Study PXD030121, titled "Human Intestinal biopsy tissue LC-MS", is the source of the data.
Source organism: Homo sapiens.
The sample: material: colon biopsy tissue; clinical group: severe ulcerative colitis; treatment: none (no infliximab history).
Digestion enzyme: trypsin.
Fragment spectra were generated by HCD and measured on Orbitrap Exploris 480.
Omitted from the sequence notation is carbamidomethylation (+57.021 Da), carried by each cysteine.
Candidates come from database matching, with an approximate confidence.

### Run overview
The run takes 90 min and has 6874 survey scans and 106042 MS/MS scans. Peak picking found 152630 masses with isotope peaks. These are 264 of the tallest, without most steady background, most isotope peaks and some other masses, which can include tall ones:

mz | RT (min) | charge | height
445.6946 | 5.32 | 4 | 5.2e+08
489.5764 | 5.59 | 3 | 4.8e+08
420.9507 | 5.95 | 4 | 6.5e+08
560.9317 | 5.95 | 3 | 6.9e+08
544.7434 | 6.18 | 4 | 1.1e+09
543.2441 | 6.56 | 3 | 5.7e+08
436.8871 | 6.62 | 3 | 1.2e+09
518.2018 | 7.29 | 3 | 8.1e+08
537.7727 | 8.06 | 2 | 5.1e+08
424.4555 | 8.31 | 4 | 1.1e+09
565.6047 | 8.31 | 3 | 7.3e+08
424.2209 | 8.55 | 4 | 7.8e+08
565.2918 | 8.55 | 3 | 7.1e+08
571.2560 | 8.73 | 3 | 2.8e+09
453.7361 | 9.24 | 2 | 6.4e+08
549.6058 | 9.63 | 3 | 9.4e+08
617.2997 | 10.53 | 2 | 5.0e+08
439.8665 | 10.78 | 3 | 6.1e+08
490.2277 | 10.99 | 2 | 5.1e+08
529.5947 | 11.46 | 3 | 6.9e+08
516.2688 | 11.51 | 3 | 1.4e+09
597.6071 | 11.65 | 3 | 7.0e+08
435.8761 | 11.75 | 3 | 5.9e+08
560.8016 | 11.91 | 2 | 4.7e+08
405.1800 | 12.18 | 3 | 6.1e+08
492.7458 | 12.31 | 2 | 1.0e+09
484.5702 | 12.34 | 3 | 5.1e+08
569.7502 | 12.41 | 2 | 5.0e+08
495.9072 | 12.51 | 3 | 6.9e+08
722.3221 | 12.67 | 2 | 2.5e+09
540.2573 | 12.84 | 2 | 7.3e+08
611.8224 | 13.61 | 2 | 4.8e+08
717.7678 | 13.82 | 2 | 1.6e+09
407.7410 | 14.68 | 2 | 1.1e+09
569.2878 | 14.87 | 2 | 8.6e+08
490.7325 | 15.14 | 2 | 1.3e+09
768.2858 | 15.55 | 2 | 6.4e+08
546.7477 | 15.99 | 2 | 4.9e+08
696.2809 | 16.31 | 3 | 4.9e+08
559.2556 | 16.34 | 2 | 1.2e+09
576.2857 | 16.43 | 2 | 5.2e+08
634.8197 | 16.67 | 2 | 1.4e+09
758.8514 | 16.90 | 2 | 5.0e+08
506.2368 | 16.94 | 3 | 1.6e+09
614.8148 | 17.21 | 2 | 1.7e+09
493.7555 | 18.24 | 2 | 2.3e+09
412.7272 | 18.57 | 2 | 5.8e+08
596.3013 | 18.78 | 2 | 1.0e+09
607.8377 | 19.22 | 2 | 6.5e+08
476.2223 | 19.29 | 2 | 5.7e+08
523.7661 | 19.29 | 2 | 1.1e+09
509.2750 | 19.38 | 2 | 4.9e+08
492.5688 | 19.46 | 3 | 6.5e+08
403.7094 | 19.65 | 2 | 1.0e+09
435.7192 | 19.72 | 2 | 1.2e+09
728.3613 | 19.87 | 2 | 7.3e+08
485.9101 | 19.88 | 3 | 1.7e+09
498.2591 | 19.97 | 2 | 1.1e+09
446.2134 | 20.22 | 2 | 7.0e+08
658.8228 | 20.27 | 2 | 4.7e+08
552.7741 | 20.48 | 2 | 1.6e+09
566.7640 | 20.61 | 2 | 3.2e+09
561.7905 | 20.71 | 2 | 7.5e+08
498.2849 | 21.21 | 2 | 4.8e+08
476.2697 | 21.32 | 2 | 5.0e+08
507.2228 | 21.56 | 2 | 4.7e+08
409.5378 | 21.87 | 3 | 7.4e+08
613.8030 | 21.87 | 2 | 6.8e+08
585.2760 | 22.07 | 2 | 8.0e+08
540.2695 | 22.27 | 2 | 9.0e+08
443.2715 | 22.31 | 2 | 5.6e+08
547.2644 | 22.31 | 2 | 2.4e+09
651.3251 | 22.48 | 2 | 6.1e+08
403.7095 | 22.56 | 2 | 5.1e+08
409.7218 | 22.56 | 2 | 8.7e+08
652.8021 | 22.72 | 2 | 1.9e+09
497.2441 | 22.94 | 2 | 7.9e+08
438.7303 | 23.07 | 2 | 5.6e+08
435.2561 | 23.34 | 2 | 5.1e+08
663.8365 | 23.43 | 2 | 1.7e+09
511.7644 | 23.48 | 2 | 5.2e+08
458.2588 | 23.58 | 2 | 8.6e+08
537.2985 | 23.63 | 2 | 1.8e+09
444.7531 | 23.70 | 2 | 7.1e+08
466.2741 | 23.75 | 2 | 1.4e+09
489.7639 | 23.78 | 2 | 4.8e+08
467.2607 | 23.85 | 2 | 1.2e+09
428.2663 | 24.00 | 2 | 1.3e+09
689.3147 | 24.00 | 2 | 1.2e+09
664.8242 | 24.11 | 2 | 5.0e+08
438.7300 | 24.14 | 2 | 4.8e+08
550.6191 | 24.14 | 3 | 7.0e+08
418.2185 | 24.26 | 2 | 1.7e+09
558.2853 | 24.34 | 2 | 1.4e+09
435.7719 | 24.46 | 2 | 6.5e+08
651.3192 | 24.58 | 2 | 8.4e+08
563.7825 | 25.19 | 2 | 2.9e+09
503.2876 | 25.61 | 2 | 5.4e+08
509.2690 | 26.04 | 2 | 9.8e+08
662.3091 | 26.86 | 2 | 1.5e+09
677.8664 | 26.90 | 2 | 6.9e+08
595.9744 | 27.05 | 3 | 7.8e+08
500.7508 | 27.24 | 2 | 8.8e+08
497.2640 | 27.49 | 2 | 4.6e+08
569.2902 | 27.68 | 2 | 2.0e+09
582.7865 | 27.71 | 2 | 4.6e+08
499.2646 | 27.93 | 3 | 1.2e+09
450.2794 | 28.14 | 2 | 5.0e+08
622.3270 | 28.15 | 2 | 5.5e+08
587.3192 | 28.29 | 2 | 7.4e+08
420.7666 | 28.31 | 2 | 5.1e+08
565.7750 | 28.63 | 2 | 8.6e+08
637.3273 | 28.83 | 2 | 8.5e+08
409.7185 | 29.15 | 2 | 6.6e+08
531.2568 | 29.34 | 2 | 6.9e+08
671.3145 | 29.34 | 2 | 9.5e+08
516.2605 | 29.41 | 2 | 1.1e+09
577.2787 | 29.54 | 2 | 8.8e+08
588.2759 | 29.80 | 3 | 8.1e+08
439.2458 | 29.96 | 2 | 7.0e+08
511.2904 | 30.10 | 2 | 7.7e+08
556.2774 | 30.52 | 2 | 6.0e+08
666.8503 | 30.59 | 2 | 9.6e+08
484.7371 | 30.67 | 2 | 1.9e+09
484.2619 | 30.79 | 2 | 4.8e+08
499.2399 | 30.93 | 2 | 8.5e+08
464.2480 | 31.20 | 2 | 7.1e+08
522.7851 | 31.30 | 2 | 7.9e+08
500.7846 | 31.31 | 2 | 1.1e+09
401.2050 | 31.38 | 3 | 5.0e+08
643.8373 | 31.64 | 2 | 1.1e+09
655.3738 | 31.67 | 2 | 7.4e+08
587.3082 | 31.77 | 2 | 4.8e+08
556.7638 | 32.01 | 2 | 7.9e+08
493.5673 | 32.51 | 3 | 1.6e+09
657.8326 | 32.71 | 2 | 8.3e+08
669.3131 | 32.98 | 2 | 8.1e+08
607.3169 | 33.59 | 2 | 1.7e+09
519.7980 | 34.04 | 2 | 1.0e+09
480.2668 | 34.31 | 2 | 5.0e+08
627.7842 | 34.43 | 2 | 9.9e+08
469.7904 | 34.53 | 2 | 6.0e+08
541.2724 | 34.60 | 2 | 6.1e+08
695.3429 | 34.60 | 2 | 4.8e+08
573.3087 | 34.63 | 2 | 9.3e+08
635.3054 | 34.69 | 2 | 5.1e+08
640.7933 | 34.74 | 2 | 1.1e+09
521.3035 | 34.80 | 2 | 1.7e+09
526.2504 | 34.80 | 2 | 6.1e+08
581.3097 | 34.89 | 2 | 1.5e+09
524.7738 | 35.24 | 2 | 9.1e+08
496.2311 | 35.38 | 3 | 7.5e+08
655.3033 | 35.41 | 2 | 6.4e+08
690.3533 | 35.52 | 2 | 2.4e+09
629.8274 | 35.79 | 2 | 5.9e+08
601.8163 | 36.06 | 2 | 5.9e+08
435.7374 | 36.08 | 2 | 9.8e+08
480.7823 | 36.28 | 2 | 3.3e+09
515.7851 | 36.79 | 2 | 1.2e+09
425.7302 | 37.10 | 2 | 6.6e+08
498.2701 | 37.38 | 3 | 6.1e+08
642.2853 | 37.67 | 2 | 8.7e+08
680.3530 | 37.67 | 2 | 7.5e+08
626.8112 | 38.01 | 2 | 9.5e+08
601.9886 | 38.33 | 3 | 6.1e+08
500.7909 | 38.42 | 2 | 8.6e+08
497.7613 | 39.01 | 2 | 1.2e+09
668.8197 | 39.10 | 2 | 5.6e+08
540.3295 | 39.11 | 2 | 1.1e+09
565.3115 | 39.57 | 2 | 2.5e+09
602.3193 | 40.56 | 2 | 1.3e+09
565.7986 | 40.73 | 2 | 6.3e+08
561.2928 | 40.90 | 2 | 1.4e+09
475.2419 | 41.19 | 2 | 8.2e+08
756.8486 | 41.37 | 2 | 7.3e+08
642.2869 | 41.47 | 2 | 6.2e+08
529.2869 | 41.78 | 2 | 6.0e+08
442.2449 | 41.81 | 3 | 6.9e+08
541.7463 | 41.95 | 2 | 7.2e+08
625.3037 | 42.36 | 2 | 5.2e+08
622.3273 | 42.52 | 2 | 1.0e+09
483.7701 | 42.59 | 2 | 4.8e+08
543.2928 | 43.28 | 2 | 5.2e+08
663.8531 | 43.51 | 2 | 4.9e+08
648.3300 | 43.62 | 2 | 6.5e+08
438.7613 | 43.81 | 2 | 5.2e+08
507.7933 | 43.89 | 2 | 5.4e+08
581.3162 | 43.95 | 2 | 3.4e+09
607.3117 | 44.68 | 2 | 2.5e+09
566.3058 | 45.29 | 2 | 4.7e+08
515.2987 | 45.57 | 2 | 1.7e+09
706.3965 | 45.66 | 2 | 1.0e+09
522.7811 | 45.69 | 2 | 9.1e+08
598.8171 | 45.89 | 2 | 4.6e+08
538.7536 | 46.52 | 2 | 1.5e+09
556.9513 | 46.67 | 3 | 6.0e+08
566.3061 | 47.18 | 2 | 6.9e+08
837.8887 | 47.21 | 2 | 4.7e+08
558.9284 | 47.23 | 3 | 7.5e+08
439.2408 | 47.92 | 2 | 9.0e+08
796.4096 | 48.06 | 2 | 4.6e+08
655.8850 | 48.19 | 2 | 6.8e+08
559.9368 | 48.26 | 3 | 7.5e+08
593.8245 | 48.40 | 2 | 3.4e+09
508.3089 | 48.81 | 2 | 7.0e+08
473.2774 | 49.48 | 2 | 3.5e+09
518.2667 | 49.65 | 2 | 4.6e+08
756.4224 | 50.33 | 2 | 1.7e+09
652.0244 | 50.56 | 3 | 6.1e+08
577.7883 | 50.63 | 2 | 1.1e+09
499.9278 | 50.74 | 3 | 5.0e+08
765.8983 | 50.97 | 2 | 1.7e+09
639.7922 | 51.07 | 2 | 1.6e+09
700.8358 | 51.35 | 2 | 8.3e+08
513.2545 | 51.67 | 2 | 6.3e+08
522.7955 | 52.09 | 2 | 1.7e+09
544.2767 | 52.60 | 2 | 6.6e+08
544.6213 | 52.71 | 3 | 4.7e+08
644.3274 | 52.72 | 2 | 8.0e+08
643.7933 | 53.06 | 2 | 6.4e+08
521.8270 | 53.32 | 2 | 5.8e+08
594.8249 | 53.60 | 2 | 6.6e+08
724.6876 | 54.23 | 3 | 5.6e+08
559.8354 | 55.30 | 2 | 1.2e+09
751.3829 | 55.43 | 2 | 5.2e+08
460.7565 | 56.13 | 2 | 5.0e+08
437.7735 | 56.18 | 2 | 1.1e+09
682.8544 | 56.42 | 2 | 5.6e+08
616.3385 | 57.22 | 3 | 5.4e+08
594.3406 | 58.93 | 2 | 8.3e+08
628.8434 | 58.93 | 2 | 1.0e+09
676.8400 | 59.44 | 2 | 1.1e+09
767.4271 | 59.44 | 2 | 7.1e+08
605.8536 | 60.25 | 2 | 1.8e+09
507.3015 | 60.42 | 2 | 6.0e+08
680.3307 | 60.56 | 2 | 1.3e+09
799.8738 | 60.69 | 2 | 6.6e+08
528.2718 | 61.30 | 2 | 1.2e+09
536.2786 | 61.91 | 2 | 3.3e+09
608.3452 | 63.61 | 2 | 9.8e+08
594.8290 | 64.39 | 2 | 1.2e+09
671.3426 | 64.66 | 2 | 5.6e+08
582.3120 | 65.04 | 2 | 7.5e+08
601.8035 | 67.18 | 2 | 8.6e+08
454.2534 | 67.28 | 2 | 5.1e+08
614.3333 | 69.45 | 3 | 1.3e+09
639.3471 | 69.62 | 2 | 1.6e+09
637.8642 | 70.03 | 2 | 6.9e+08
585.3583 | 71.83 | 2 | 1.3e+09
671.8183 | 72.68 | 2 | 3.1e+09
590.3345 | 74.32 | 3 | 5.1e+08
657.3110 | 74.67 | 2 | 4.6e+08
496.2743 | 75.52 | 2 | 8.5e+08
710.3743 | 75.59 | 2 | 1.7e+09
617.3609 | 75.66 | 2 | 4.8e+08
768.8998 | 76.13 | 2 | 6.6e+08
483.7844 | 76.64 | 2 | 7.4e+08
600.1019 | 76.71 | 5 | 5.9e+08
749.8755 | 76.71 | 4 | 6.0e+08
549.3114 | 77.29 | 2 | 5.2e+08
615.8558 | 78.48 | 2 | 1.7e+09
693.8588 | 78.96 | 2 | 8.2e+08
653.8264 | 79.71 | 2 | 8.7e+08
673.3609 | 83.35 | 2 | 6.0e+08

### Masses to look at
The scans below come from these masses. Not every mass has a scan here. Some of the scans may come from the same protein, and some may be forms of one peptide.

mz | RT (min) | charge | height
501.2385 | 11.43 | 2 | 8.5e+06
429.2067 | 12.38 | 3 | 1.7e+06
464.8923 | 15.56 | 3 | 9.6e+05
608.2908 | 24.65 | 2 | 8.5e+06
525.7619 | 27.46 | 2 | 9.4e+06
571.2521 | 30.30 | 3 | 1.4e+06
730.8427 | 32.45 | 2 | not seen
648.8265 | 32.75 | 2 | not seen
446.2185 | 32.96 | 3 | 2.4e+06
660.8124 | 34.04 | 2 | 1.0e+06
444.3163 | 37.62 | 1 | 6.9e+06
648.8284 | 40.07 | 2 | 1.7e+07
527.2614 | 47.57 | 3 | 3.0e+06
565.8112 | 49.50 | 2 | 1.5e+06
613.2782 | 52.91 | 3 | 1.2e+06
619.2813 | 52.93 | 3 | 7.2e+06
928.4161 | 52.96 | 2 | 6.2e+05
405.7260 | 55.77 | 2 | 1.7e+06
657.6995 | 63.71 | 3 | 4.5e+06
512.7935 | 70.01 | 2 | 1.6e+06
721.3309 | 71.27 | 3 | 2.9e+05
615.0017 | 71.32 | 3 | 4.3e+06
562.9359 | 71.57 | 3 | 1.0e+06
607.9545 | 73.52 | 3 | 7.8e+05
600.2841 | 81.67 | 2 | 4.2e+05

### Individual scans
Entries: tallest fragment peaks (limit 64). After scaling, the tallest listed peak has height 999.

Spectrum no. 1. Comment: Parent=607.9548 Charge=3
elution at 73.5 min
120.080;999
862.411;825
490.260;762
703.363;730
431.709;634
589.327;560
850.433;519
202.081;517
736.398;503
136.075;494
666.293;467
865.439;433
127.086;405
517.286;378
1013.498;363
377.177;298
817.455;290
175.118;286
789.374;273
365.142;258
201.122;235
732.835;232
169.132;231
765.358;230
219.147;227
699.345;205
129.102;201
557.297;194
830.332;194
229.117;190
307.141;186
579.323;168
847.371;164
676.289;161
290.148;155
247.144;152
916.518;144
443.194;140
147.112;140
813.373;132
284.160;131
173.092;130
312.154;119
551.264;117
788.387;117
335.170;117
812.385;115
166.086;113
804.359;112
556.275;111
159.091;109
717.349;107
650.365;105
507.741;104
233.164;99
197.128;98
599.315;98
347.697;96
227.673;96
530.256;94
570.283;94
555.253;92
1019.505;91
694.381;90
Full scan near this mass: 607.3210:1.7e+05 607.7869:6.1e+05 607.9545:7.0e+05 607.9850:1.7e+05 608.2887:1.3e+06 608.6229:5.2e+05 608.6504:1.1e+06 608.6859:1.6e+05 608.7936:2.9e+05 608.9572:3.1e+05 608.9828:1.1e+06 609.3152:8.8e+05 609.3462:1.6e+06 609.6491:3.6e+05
Proposed peptides:
1. YK(+43.01)YGYEIPVDMLCK (80%)
2. (+43.01)-YKYGYEIPVDMLCK (10%)
Positional isomers that this scan does not fully resolve.
Protein: Proteasome subunit alpha type-6 (PSMA6, P60900)
Fragment assignments, taking the likeliest candidate: 862.41: y7 | 431.71: y7^2+ | 136.08: imm Y | 666.29: y5 | 765.36: y6 | 129.10: y1-18 | 830.33: b6-17 | 307.14: y2 | 443.19: int PVDM | 147.11: y1 | 312.15: int PVD | 551.26: y4 | 335.17: b2 | 556.28: int PVDML | 555.25: b4

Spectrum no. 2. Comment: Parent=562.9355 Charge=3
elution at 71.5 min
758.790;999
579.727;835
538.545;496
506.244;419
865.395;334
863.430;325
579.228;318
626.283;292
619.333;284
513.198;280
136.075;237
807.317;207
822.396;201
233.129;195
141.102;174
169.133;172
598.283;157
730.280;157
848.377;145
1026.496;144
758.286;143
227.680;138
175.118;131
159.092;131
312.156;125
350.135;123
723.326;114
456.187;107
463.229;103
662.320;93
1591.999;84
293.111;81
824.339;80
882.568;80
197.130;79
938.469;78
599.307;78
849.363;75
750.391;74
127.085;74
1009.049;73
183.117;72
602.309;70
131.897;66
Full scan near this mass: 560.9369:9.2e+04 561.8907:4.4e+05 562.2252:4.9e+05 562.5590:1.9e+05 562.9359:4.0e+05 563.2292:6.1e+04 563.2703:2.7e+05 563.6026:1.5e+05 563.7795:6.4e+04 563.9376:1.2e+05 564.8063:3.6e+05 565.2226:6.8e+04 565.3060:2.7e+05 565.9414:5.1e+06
Proposed peptides:
1. YGYEIPVDMLCK(+43.01)R (90%)
Protein: Proteasome subunit alpha type-6 (PSMA6, P60900)
Fragment assignments: 506.24: y3 | 865.40: y6 | 626.28: b5 | 619.33: y4 | 513.20: b4 | 136.08: imm Y | 822.40: b7 | 598.28: a5 | 848.38: y6-17 | 175.12: y1 | 312.16: int PVD | 350.14: int GYE | 723.33: b6 | 602.31: y4-17

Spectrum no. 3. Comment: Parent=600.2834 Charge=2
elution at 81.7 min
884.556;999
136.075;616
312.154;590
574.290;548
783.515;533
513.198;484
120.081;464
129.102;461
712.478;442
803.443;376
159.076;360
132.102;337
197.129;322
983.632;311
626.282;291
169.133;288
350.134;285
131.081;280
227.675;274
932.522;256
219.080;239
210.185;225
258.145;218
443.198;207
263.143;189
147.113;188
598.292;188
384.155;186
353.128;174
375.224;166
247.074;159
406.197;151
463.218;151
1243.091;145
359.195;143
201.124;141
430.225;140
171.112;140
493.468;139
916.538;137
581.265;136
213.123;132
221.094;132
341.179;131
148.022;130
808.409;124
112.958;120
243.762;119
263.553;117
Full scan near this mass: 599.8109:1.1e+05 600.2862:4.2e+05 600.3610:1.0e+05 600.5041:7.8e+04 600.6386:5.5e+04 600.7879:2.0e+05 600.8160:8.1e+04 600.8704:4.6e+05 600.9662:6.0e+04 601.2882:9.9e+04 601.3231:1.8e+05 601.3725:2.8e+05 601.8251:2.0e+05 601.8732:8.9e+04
Compared with scan 2, the neutral mass is about 487.23 Da lighter. Recurring here: that scan's b4 and b5. Moved by the same mass: that scan's y4 to 132.10 (y1 here).
Proposed peptides:
1. YGYEIPVDML (99%)
Protein: Proteasome subunit alpha type-6 (PSMA6, P60900)
Fragment assignments: 136.08: imm Y | 312.15: int PVD | 574.29: y5 | 513.20: b4 | 132.10: y1 | 626.28: b5 | 350.13: int GYE | 443.20: int PVDM | 263.14: y2 | 384.16: b3 | 406.20: int YEI | 463.22: int GYEI | 221.09: b2

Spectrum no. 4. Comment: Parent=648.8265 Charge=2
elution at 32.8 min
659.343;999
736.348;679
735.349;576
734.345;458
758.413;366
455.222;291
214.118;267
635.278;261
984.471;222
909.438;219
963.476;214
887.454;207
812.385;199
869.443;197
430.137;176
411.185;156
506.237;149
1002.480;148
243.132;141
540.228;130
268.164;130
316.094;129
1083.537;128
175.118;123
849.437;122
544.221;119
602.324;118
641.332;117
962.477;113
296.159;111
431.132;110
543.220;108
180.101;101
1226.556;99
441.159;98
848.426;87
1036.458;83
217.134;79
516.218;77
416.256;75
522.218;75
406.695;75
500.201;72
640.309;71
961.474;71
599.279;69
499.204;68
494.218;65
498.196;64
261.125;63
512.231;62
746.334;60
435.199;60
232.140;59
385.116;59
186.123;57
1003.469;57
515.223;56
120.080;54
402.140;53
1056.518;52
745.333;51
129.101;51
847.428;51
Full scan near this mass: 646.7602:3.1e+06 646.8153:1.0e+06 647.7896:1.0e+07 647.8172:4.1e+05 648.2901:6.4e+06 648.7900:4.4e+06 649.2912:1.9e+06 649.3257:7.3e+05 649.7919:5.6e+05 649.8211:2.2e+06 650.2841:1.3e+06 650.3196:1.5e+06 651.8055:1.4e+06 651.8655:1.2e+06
Proposed peptides: no confident match

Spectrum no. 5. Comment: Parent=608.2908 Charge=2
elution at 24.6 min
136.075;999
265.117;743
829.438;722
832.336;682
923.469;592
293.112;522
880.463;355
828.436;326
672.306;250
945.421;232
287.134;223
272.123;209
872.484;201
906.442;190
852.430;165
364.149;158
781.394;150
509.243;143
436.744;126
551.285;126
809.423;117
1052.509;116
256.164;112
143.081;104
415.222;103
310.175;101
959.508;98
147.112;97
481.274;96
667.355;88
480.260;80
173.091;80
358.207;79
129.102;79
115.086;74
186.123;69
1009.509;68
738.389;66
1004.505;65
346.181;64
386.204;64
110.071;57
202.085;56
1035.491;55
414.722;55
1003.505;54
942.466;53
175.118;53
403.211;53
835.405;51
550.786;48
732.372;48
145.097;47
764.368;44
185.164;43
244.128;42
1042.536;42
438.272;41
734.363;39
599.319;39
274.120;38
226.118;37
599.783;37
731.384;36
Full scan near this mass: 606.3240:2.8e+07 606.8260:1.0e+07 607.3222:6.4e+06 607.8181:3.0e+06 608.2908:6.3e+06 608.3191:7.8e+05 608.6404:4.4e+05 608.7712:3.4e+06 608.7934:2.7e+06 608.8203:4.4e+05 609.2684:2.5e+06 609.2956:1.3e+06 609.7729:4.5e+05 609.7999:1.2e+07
Proposed peptides:
1. YEAANWK(+43.01)YK (90%)
Protein: Proteasome subunit alpha type-6 (PSMA6, P60900)
Fragment assignments: 136.08: imm Y | 265.12: a2 | 923.47: y7 | 293.11: b2 | 272.12: int EAA | 906.44: y7-17 | 852.43: y6 | 364.15: b3 | 781.39: y5 | 1052.51: y8 | 143.08: int AA | 310.18: y2 | 147.11: y1 | 481.27: y3 | 667.36: y4 | 129.10: y1-18 | 115.09: int AA-28 | 1035.49: y8-17 | 835.41: y6-17 | 764.37: y5-17 | 599.78: parent-17^2+

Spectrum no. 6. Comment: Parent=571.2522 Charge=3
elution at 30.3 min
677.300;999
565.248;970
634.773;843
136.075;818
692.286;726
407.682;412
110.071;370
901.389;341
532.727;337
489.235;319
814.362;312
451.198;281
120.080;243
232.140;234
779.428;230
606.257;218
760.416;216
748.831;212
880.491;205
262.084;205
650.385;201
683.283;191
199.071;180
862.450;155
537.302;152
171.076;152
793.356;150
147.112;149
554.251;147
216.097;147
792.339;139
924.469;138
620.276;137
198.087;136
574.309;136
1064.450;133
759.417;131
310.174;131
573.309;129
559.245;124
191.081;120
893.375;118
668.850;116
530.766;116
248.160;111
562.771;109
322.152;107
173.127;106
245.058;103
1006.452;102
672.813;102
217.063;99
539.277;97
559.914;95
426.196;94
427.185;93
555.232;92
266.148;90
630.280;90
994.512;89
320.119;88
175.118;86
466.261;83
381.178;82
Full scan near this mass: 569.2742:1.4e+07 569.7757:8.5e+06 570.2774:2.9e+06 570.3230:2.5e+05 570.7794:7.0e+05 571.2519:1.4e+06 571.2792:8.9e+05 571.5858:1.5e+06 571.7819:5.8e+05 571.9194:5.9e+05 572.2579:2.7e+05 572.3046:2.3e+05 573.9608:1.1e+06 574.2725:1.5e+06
Proposed peptides:
1. QSLDGFYSHGMGAEGR (99%)
Protein: A-kinase anchor protein 13 (AKAP13, Q12802)
Fragment assignments: 677.30: y7 | 565.25: parent-18^3+ | 634.77: y12^2+ | 136.08: imm Y | 692.29: y13^2+ | 407.68: y8^2+ | 110.07: imm H | 901.39: y9 | 532.73: y10^2+ | 489.24: y5 | 814.36: y8 | 451.20: y9^2+ | 120.08: imm F | 232.14: y2 | 606.26: y11^2+ | 748.83: y14^2+ | 683.28: y13-18^2+ | 199.07: b2-17 | 793.36: b7-18 | 216.10: b2 | 792.34: y15^2+ | 620.28: y6 | 198.09: b2-18 | 1064.45: y10 | 426.20: b4-18 | 427.19: b4-17 | 630.28: b6-18 | 320.12: int DGF | 175.12: y1

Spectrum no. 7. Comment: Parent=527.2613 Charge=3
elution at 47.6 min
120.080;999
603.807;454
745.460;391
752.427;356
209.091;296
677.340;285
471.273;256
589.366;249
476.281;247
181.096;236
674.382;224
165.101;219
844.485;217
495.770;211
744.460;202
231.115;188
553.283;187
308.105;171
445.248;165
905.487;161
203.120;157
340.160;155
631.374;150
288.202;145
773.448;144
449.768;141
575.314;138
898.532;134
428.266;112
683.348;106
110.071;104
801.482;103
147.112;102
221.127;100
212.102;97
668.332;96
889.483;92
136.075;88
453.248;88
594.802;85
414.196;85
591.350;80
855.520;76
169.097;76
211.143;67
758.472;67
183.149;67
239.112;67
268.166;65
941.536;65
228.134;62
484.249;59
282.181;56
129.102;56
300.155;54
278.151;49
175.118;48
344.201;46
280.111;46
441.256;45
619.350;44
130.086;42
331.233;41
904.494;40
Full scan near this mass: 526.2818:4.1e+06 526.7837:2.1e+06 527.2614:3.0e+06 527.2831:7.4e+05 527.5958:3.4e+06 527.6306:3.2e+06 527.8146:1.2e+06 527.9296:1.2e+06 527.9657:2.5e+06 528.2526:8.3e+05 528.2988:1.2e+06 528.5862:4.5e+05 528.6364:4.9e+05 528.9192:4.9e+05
Proposed peptides:
1. EPFTDTHYLSLTR (99%)
Protein: Beta-1,3-galactosyl-O-glycosyl-glycoprotein beta-1,6-N-acetylglucosaminyltransferase 3 (GCNT3, O95395)
Fragment assignments: 120.08: imm F | 603.81: y10^2+ | 752.43: y6 | 209.09: b2-18 | 677.34: y11^2+ | 589.37: y5 | 476.28: y4 | 495.77: y8^2+ | 553.28: y9^2+ | 445.25: y7^2+ | 110.07: imm H | 668.33: y11-18^2+ | 889.48: y7 | 136.08: imm Y | 594.80: y10-18^2+ | 239.11: int TH | 484.25: y12^3+ | 175.12: y1
Apparently also in the isolation window: LPAVVTADLR, charge 2, m/z 527.81; its peaks: 211.14: b2 | 282.18: b3 | 288.20: y2 | 575.31: y5 | 674.38: y6 | 773.45: y7 | 844.49: y8 | 941.54: y9

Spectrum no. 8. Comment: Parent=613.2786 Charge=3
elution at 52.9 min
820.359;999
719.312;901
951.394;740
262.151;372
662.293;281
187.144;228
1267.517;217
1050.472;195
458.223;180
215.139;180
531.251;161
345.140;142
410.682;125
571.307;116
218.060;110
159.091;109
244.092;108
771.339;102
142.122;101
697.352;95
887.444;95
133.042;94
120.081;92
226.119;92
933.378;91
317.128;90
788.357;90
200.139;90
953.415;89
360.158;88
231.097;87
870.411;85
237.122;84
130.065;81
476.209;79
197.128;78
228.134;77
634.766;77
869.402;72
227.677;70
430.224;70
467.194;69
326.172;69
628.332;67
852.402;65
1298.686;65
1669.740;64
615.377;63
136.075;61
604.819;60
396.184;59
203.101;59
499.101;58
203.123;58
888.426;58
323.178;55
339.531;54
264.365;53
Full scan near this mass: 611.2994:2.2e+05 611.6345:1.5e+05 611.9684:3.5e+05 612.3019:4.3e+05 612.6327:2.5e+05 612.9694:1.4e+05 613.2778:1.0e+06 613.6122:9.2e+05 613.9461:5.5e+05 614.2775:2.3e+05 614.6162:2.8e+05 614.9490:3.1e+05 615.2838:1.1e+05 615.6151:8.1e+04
Proposed peptides:
1. ITENIGCVMTGMT(-18.01)ADSR (50%)
2. ITENIGCVMTGMTAD(-18.01)SR (40%)
Positional isomers that this scan does not fully resolve.
Protein: Proteasome subunit alpha type-6 (PSMA6, P60900)
Fragment assignments, taking the likeliest candidate: 820.36: y8 | 719.31: y7 | 951.39: y9 | 262.15: y2 | 662.29: y6 | 187.14: a2 | 1267.52: y12 | 1050.47: y10 | 458.22: b4 | 215.14: b2 | 531.25: y5 | 345.14: int TEN | 410.68: y8^2+ | 571.31: b5 | 218.06: int GC | 244.09: int EN | 771.34: b7-17 | 133.04: imm C(cam) | 933.38: y9-18 | 317.13: int GCV | 788.36: b7 | 200.14: int NI-28 | 360.16: y7^2+ | 231.10: int TE | 870.41: b8-17 | 476.21: y9^2+ | 197.13: b2-18 | 228.13: int NI | 467.19: y9-18^2+ | 326.17: b3-18 | 628.33: b6 | 203.10: int TE-28

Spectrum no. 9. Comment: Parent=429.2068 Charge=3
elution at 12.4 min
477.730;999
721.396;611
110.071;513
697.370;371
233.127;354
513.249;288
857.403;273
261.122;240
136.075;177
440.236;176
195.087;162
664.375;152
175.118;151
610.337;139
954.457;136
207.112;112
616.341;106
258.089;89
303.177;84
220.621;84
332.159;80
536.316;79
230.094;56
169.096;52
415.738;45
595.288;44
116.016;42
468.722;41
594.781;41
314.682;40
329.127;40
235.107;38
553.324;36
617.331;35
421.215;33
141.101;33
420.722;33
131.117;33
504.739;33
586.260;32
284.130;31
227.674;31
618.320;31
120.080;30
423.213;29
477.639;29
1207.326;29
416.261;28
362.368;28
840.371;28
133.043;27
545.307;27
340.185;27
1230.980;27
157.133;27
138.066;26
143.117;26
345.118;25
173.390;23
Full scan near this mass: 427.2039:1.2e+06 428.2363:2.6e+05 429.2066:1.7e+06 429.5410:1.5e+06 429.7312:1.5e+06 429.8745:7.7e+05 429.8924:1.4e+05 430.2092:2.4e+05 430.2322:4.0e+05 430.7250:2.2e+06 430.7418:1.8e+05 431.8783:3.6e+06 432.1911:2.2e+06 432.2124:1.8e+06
Proposed peptides:
1. PYAPCSGIHQR (99%)
Protein: Beta-1,3-galactosyl-O-glycosyl-glycoprotein beta-1,6-N-acetylglucosaminyltransferase 3 (GCNT3, O95395)
Fragment assignments: 477.73: y8^2+ | 110.07: imm H | 697.37: y6 | 233.13: a2 | 513.25: y9^2+ | 857.40: y7 | 261.12: b2 | 136.08: imm Y | 440.24: y3 | 175.12: y1 | 610.34: y5 | 954.46: y8 | 207.11: int YA-28 | 258.09: int PC | 303.18: y2 | 220.62: y3^2+ | 332.16: b3 | 230.09: int PC-28 | 169.10: int AP | 468.72: y8-18^2+ | 594.78: y10^2+ | 329.13: int APC | 235.11: int YA | 553.32: y4 | 141.10: int AP-28 | 504.74: y9-17^2+ | 840.37: y7-17 | 133.04: imm C(cam) | 340.19: y6-18^2+ | 345.12: int PCS

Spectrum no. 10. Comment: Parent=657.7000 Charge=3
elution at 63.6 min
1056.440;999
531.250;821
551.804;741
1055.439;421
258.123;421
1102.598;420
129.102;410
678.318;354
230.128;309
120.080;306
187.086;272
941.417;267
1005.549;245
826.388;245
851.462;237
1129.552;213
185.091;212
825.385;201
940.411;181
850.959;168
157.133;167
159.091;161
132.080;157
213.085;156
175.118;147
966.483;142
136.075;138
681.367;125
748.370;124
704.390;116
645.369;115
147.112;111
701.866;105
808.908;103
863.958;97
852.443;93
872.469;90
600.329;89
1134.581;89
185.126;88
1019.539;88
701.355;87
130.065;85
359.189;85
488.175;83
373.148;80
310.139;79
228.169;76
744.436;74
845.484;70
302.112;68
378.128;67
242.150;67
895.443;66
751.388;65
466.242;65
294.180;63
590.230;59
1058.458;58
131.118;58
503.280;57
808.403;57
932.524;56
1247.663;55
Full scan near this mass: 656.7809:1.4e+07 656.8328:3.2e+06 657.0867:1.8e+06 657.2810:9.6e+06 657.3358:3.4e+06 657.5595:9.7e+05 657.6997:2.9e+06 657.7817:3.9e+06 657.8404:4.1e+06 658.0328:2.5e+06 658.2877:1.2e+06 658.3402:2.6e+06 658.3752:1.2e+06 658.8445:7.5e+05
Proposed peptides:
1. K(+43.01)VPDKLLDSSTVTHLFK (30%)
2. KVPDK(+43.01)LLDSSTVTHLFK (5%)
3. anything else (65%)
Positional isomers that this scan does not fully resolve.
Protein: Proteasome subunit alpha type-6 (PSMA6, P60900), if the peptide is right
Fragment assignments, taking the likeliest candidate: 129.10: y1-18 | 120.08: imm F | 851.46: y15^2+ 13C | 850.96: y15^2+ | 645.37: y5 | 147.11: y1 | 1134.58: y10 | 1019.54: y9 | 744.44: y6 | 845.48: y7 | 294.18: y2 | 932.52: y8 | 1247.66: y11

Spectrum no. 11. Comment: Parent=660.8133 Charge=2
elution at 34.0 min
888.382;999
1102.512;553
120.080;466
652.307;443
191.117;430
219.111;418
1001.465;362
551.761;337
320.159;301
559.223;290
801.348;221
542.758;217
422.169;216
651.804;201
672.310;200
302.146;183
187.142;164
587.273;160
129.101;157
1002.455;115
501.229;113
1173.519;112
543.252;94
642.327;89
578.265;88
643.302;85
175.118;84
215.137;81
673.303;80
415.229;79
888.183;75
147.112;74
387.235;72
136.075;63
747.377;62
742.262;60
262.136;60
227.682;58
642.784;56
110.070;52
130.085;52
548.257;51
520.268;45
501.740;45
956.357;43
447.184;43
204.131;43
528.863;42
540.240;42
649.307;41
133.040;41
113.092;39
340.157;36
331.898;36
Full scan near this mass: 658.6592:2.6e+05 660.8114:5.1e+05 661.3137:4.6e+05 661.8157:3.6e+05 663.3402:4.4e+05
Proposed peptides:
1. FATLSELHCDK (99%)
Protein: Hemoglobin subunit beta (HBB, P68871) (or a close relative)
Fragment assignments: 888.38: y7 | 1102.51: y9 | 120.08: imm F | 652.31: parent-17^2+ | 191.12: a2 | 219.11: b2 | 1001.47: y8 | 551.76: y9^2+ | 320.16: b3 | 559.22: y4 | 801.35: y6 | 542.76: y9-18^2+ | 422.17: y3 | 651.80: parent-18^2+ | 672.31: y5 | 302.15: b3-18 | 187.14: int TL-28 | 587.27: y10^2+ | 129.10: y1-18 | 501.23: y8^2+ | 543.25: y9-17^2+ | 578.27: y10-18^2+ | 215.14: int TL | 415.23: b4-18 | 147.11: y1 | 262.14: y2 | 110.07: imm H | 130.09: y1-17 | 520.27: b5 | 649.31: b6 | 133.04: imm C(cam)

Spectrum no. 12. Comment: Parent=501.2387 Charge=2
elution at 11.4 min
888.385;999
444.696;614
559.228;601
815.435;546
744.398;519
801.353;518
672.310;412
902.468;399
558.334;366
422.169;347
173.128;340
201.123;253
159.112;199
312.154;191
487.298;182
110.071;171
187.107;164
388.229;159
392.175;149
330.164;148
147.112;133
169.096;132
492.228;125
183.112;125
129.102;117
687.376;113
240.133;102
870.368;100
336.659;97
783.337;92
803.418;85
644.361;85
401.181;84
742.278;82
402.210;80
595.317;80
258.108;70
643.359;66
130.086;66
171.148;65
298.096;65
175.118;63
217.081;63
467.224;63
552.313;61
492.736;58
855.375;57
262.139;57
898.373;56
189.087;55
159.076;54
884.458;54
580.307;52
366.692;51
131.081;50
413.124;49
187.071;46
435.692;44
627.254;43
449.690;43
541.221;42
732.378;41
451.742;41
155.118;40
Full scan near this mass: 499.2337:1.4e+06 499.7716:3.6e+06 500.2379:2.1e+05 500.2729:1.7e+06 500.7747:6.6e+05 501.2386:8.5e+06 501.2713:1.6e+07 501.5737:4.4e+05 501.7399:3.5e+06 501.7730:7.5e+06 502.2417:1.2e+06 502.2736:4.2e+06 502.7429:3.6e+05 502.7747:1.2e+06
Relative to scan 11, the neutral mass is about 319.15 Da lighter. Shared peaks include scan 11's y1, y2, y3, y4, y5, y6 and y7. Moved by the same mass: that scan's b5 to 201.12 (b2 here), b6 to 330.16 (b3 here).
Proposed peptides:
1. LSELHCDK (99%)
Protein: Hemoglobin subunit beta (HBB, P68871) (or a close relative)
Fragment assignments: 888.39: y7 | 444.70: y7^2+ | 559.23: y4 | 801.35: y6 | 672.31: y5 | 422.17: y3 | 173.13: a2 | 201.12: b2 | 312.15: b3-18 | 110.07: imm H | 392.18: y6-18^2+ | 330.16: b3 | 147.11: y1 | 492.23: parent-18^2+ | 183.11: b2-18 | 129.10: y1-18 | 870.37: y7-18 | 336.66: y5^2+ | 783.34: y6-18 | 401.18: y6^2+ | 130.09: y1-17 | 298.10: int HC | 217.08: int SE | 467.22: int SELH | 552.31: a5 | 262.14: y2 | 189.09: int SE-28 | 580.31: b5 | 413.12: int HCD | 435.69: y7-18^2+ | 541.22: y4-18
Apparently also in the isolation window: VSAGEAVVNR, charge 2, m/z 501.27; its peaks: 175.12: y1 | 187.11: b2 | 388.23: y3 | 487.30: y4 | 558.33: y5 | 687.38: y6 | 744.40: y7 | 815.44: y8 | 902.47: y9

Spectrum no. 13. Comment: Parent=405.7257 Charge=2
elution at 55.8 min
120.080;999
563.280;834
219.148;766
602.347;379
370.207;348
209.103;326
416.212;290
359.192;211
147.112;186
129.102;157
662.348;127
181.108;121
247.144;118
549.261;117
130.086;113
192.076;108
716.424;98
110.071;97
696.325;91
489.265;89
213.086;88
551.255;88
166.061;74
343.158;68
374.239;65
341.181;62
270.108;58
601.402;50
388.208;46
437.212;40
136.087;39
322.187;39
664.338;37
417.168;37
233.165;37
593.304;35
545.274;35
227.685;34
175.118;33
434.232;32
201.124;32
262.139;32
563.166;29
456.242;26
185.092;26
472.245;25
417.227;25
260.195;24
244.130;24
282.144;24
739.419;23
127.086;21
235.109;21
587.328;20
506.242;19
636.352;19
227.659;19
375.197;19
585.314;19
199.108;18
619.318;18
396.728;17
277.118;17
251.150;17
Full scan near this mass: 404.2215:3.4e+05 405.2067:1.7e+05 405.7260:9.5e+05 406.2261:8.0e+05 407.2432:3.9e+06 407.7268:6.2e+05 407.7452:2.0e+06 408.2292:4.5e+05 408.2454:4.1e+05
Proposed peptides:
1. AHLDNLK (99%)
Protein: Hemoglobin subunit beta (HBB, P68871) (or a close relative)
Fragment assignments: 602.35: y5 | 370.21: y6^2+ | 209.10: b2 | 147.11: y1 | 129.10: y1-18 | 181.11: a2 | 130.09: y1-17 | 110.07: imm H | 489.27: y4 | 551.26: b5 | 343.16: int LDN | 374.24: y3 | 437.21: b4 | 322.19: b3 | 664.34: b6 | 456.24: int LDNL | 260.20: y2

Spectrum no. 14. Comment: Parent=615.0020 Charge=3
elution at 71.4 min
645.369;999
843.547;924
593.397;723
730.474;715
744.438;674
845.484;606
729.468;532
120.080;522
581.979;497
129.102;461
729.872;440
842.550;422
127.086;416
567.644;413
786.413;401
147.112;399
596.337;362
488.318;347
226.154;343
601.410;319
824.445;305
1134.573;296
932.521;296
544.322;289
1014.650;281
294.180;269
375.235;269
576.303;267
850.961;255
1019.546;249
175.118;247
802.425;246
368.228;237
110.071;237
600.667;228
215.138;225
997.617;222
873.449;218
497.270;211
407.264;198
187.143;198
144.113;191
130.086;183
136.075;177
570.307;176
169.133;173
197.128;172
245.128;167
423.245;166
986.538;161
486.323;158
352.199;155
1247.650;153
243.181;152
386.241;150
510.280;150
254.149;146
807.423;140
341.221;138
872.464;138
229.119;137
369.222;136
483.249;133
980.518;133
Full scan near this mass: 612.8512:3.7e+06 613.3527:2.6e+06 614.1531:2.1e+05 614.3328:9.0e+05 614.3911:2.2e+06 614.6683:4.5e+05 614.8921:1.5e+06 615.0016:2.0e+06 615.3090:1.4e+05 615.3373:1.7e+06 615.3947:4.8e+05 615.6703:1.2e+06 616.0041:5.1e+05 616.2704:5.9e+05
Proposed peptides:
1. (+43.01)-VPDKLLDSSTVTHLFK (70%)
2. VPDK(+43.01)LLDSSTVTHLFK (15%)
3. anything else (15%)
Positional isomers that this scan does not fully resolve.
Protein: Proteasome subunit alpha type-6 (PSMA6, P60900)
Fragment assignments, taking the likeliest candidate: 645.37: y5 | 744.44: y6 | 845.48: y7 | 120.08: imm F | 129.10: y1-18 | 567.64: y15^3+ | 147.11: y1 | 596.34: b5 | 824.45: b7 | 1134.57: y10 | 932.52: y8 | 544.32: y4 | 294.18: y2 | 850.96: y15^2+ | 1019.55: y9 | 110.07: imm H | 407.26: y3 | 130.09: y1-17 | 423.25: y7^2+ | 352.20: int THL | 1247.65: y11 | 510.28: y9^2+ | 807.42: b7-17 | 483.25: b4

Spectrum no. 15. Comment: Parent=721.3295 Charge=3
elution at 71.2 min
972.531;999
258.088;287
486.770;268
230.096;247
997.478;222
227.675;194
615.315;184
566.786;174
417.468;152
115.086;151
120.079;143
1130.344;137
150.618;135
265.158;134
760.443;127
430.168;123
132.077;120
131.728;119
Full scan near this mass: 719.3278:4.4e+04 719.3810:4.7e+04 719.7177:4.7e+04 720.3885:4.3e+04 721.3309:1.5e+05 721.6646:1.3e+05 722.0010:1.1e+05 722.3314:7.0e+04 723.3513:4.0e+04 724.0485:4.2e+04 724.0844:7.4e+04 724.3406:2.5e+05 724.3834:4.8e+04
Proposed peptides:
1. ENWCTIEPCPDAASLLASK (90%)
Protein: A-kinase anchor protein 13 (AKAP13, Q12802)
Fragment assignments: 972.53: y10 | 258.09: int PC | 486.77: y10^2+ | 230.10: int PC-28 | 615.32: y12^2+ | 566.79: y11^2+ | 760.44: y8 | 430.17: b3

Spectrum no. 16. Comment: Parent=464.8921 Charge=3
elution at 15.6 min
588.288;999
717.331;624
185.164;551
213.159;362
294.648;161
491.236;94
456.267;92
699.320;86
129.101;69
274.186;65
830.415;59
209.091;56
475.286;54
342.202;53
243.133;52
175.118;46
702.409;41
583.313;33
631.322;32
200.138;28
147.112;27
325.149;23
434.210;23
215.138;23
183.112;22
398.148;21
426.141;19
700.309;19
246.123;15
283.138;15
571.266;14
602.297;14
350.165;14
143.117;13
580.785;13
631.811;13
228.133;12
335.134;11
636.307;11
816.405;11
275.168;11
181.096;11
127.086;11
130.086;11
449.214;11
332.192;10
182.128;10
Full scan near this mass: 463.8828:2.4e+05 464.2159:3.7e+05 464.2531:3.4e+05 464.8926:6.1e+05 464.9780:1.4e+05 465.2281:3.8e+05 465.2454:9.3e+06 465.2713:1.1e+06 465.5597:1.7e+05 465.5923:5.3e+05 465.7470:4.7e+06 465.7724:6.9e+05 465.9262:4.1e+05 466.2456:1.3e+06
Proposed peptides:
1. SFPNEVEPEGTGK at M+2 (75%)
2. anything else (25%)
Protein: TRAF3-interacting JNK-activating modulator (TRAF3IP3, Q9Y228), if the peptide is right
Fragment assignments: 588.29: y6 | 717.33: y7 | 294.65: y6^2+ | 491.24: y5 | 699.32: y7-18 | 129.10: y1-18 | 147.11: y1 | 700.31: y7-17 | 246.12: y5^2+ | 571.27: y6-17 | 350.17: y7-18^2+ | 816.41: y8 | 130.09: y1-17

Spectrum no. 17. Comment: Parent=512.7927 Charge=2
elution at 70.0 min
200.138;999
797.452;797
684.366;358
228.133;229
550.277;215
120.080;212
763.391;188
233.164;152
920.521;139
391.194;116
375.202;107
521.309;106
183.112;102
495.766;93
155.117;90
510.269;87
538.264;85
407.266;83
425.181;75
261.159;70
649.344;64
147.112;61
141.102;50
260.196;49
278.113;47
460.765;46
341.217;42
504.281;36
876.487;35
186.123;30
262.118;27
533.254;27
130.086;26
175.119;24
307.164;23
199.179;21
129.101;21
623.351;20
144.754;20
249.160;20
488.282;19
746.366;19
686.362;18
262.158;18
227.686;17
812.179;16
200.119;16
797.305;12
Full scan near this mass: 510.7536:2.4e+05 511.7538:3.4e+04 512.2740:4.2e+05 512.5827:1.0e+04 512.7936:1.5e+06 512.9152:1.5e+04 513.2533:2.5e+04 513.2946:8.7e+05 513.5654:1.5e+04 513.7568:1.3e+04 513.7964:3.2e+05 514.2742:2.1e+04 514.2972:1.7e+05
Proposed peptides:
1. NILYNFLK (99%)
Protein: Beta-1,3-galactosyl-O-glycosyl-glycoprotein beta-1,6-N-acetylglucosaminyltransferase 3 (GCNT3, O95395)
Fragment assignments: 200.14: a2 | 797.45: y6 | 684.37: y5 | 228.13: b2 | 120.08: imm F | 391.19: int LYN | 521.31: y4 | 538.26: int LYNF | 407.27: y3 | 425.18: int YNF | 261.16: y4^2+ | 147.11: y1 | 260.20: y2 | 278.11: int YN | 341.22: b3 | 504.28: b4 | 262.12: int NF | 130.09: y1-17 | 129.10: y1-18
Apparently also in the isolation window: FLNVPMFR, charge 2, m/z 512.28; its peaks: 175.12: y1 | 375.20: b3 | 550.28: y4 | 649.34: y5 | 763.39: y6

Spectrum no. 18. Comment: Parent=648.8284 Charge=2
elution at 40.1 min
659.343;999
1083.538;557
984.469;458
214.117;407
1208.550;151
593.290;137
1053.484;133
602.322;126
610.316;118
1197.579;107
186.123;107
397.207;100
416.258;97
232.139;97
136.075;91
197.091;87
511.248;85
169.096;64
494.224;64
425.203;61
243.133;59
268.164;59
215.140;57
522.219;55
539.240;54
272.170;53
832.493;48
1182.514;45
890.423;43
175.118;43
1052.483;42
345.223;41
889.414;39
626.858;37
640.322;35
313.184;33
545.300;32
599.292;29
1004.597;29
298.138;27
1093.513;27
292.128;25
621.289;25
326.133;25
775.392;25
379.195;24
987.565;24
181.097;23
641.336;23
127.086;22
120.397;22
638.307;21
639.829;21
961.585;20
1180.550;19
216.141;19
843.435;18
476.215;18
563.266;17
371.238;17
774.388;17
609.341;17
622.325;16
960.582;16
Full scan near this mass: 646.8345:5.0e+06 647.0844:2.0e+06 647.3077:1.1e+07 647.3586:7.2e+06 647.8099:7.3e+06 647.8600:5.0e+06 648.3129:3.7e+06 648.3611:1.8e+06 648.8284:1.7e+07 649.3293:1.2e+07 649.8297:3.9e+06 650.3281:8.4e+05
Proposed peptides:
1. VNVD(-18.01)EVGGEALGR (55%)
2. VNVDE(-18.01)VGGEALGR (35%)
Positional isomers that this scan does not fully resolve.
Protein: Hemoglobin subunit beta (HBB, P68871) (or a close relative)
Fragment assignments, taking the likeliest candidate: 659.34: y7 | 1083.54: y11 | 984.47: y10 | 214.12: b2 | 602.32: y6 | 610.32: a6 | 1197.58: y12 | 186.12: a2 | 416.26: y4 | 232.14: y2 | 197.09: b2-17 | 511.25: a5 | 425.20: int VD(-18.01)EV | 522.22: b5-17 | 539.24: b5 | 175.12: y1 | 345.22: y3 | 313.18: b3 | 545.30: y5 | 599.29: y12^2+ | 621.29: b6-17 | 326.13: int VD(-18.01)E | 641.34: y7-18 | 638.31: b6 | 1180.55: y12-17

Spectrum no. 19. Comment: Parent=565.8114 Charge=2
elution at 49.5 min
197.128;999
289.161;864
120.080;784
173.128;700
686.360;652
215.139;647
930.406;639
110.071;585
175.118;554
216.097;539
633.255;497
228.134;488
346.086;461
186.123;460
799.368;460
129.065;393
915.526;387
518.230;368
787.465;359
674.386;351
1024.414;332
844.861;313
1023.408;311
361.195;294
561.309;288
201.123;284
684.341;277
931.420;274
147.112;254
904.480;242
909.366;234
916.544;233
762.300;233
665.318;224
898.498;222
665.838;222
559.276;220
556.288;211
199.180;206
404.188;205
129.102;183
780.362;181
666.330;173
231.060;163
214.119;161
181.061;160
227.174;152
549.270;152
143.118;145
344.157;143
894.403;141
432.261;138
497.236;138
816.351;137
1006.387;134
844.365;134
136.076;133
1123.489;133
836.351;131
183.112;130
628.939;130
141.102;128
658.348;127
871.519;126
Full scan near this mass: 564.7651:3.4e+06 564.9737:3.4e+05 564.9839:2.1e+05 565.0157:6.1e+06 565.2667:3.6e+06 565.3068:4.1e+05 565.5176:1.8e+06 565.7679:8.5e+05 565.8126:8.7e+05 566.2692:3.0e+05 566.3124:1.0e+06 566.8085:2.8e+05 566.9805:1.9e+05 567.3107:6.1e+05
Proposed peptides:
1. SQQLIEWVK (90%)
Protein: Beta-1,3-galactosyl-O-glycosyl-glycoprotein beta-1,6-N-acetylglucosaminyltransferase 3 (GCNT3, O95395)
Fragment assignments: 216.10: b2 | 915.53: y7 | 787.47: y6 | 674.39: y5 | 561.31: y4 | 147.11: y1 | 898.50: y7-17 | 129.10: y1-18 | 344.16: b3 | 432.26: y3
Apparently also in the isolation window: EIINVGHSFHVNFEDNDNR, charge 4, m/z 564.77; its peaks: 175.12: y1 | 289.16: y2 | 404.19: y3 | 518.23: y4 | 633.26: y5 | 762.30: y6 | 909.37: y7 | 1023.41: y8

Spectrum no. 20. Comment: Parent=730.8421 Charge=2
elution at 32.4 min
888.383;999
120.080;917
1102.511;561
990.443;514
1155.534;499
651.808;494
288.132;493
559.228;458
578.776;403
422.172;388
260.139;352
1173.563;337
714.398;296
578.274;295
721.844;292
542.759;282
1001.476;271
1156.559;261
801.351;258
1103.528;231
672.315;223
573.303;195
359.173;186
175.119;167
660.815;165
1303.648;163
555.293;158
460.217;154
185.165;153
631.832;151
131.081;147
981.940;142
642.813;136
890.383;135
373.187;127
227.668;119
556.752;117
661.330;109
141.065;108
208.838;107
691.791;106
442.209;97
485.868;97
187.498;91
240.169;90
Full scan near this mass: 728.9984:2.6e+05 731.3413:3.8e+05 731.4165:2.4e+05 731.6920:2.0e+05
Proposed peptides:
1. GT(-18.01)FATLSELHCDK (35%)
2. GTFAT(-18.01)LSELHCDK (20%)
3. anything else (45%)
Positional isomers that this scan does not fully resolve.
Protein: Hemoglobin subunit beta (HBB, P68871) (or a close relative), if the peptide is right
Fragment assignments, taking the likeliest candidate: 888.38: y7 | 120.08: imm F | 1102.51: y9 | 1155.53: y10-18 | 651.81: y11-18^2+ | 288.13: b3 | 559.23: y4 | 578.78: y10-17^2+ | 422.17: y3 | 260.14: a3 | 1173.56: y10 | 578.27: y10-18^2+ | 721.84: parent-18^2+ | 542.76: y9-18^2+ | 1001.48: y8 | 801.35: y6 | 672.32: y5 | 573.30: b6 | 359.17: b4 | 660.82: y11^2+ | 555.29: b6-18 | 460.22: b5 | 141.07: b2 | 442.21: b5-18

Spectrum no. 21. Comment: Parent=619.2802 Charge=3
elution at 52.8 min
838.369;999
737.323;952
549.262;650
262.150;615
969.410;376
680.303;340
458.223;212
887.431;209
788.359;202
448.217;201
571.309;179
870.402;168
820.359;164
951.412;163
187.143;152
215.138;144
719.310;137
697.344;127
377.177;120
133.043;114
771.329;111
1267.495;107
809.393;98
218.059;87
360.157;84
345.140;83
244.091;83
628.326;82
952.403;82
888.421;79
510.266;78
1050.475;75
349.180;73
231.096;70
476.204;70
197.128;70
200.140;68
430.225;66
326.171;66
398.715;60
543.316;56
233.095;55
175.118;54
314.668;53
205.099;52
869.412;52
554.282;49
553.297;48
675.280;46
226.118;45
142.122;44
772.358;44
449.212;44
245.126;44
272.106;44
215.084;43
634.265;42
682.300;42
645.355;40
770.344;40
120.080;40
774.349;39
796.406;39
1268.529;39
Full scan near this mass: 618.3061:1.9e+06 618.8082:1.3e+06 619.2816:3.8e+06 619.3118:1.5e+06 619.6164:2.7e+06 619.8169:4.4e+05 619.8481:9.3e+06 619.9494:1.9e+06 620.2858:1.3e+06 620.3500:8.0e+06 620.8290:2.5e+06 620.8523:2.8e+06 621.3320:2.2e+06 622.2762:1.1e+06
Proposed peptides:
1. ITENIGCVMTGMTADSR (99%)
Protein: Proteasome subunit alpha type-6 (PSMA6, P60900)
Fragment assignments: 838.37: y8 | 737.32: y7 | 549.26: y5 | 262.15: y2 | 969.41: y9 | 680.30: y6 | 458.22: b4 | 887.43: b8 | 788.36: b7 | 448.22: y4 | 571.31: b5 | 870.40: b8-17 | 820.36: y8-18 | 187.14: a2 | 215.14: b2 | 719.31: y7-18 | 377.18: y3 | 133.04: imm C(cam) | 771.33: b7-17 | 218.06: int GC | 345.14: int TEN | 244.09: int EN | 628.33: b6 | 1050.48: y10-18 | 231.10: int TE | 476.20: y9-18^2+ | 197.13: b2-18 | 430.23: a4 | 326.17: b3-18 | 543.32: a5 | 233.10: int MT | 175.12: y1 | 205.10: int MT-28 | 869.41: b8-18 | 554.28: b5-17 | 553.30: b5-18 | 245.13: y2-17 | 215.08: int MT-18 | 634.27: y12-18^2+ | 770.34: b7-18

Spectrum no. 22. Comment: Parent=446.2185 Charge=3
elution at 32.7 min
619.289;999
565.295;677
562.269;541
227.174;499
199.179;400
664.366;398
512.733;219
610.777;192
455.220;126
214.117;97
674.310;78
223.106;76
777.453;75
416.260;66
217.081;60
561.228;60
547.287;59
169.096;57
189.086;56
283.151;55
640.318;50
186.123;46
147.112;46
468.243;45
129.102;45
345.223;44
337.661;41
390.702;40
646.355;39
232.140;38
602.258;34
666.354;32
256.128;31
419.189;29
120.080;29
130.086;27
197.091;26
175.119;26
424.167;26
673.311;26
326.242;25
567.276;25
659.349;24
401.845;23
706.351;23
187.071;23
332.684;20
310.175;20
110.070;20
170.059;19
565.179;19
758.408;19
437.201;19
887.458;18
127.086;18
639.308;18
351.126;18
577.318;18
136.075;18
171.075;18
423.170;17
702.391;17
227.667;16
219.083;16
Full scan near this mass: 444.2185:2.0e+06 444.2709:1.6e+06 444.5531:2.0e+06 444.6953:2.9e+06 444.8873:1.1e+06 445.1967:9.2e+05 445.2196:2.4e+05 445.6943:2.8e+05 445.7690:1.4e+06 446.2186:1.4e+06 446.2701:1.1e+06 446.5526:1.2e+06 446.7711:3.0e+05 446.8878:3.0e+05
Proposed peptides:
1. VNVDEVGGEALGR plus a sodium ion in place of a proton (+21.982 Da), site not determined (90%)
Protein: Hemoglobin subunit beta (HBB, P68871) (or a close relative)
Fragment assignments: 619.29: y12^2+ | 562.27: y11^2+ | 512.73: y10^2+ | 610.78: y12-17^2+ | 455.22: y9^2+ | 214.12: b2 | 416.26: y4 | 186.12: a2 | 345.22: y3 | 390.70: y8^2+ | 232.14: y2 | 197.09: b2-17 | 175.12: y1 | 567.28: y5

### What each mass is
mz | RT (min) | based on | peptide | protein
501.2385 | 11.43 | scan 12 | LSELHCDK | HBB (or a close relative)
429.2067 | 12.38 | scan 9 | PYAPCSGIHQR | GCNT3
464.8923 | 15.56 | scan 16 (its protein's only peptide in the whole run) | SFPNEVEPEGTGK at M+2 (uncertain) | TRAF3IP3, if the peptide is right (rests on one peptide)
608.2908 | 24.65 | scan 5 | YEAANWK(+43.01)YK | PSMA6
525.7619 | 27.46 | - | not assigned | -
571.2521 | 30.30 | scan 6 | QSLDGFYSHGMGAEGR | AKAP13
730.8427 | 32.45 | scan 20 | GT(-18.01)FATLSELHCDK (only a guess) | HBB (or a close relative), if the peptide is right
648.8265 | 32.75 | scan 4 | not assigned | -
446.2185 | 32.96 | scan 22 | VNVDEVGGEALGR + a sodium ion in place of a proton (+21.982 Da) (site open) | HBB (or a close relative)
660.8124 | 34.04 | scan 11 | FATLSELHCDK | HBB (or a close relative)
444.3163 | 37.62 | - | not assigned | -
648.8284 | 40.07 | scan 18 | VNVD(-18.01)EVGGEALGR (site uncertain) | HBB (or a close relative)
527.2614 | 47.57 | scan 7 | EPFTDTHYLSLTR | GCNT3
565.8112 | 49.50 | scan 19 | SQQLIEWVK | GCNT3
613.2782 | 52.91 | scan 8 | ITENIGCVMTGMT(-18.01)ADSR (site uncertain) | PSMA6
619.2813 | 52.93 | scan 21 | ITENIGCVMTGMTADSR | PSMA6
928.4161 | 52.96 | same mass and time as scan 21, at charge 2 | ITENIGCVMTGMTADSR | PSMA6
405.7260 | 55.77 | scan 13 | AHLDNLK | HBB (or a close relative)
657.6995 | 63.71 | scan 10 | K(+43.01)VPDKLLDSSTVTHLFK (only a guess) | PSMA6, if the peptide is right
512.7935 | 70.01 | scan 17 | NILYNFLK | GCNT3
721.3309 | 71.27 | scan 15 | ENWCTIEPCPDAASLLASK | AKAP13
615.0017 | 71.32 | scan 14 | (+43.01)-VPDKLLDSSTVTHLFK (site uncertain) | PSMA6
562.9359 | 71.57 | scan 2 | YGYEIPVDMLCK(+43.01)R | PSMA6
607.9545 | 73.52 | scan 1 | YK(+43.01)YGYEIPVDMLCK (site uncertain) | PSMA6
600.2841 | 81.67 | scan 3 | YGYEIPVDML | PSMA6

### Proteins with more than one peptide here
- Scans 1, 2, 3, 5, 8, 14 and 21: 6 peptides of Proteasome subunit alpha type-6 (PSMA6, P60900). These scans cover residues 56-88 and 96-117 of its 246 residues. Scan 10 may belong here too.
- Scans 6 and 15: 2 peptides of A-kinase anchor protein 13 (AKAP13, Q12802). These scans cover residues 1391-1409 and 1506-1521 of its 2813 residues.
- Scans 7, 9, 17 and 19: 4 peptides of Beta-1,3-galactosyl-O-glycosyl-glycoprotein beta-1,6-N-acetylglucosaminyltransferase 3 (GCNT3, O95395). These scans cover residues 54-61, 96-108, 315-323 and 378-388 of its 438 residues.
- Scans 11, 12, 13, 18 and 22: 4 peptides of Hemoglobin subunit beta (HBB, P68871). These scans cover residues 19-31, 77-83 and 86-96 of its 147 residues. 2 of the peptides could also come from a close relative. Scan 20 may belong here too.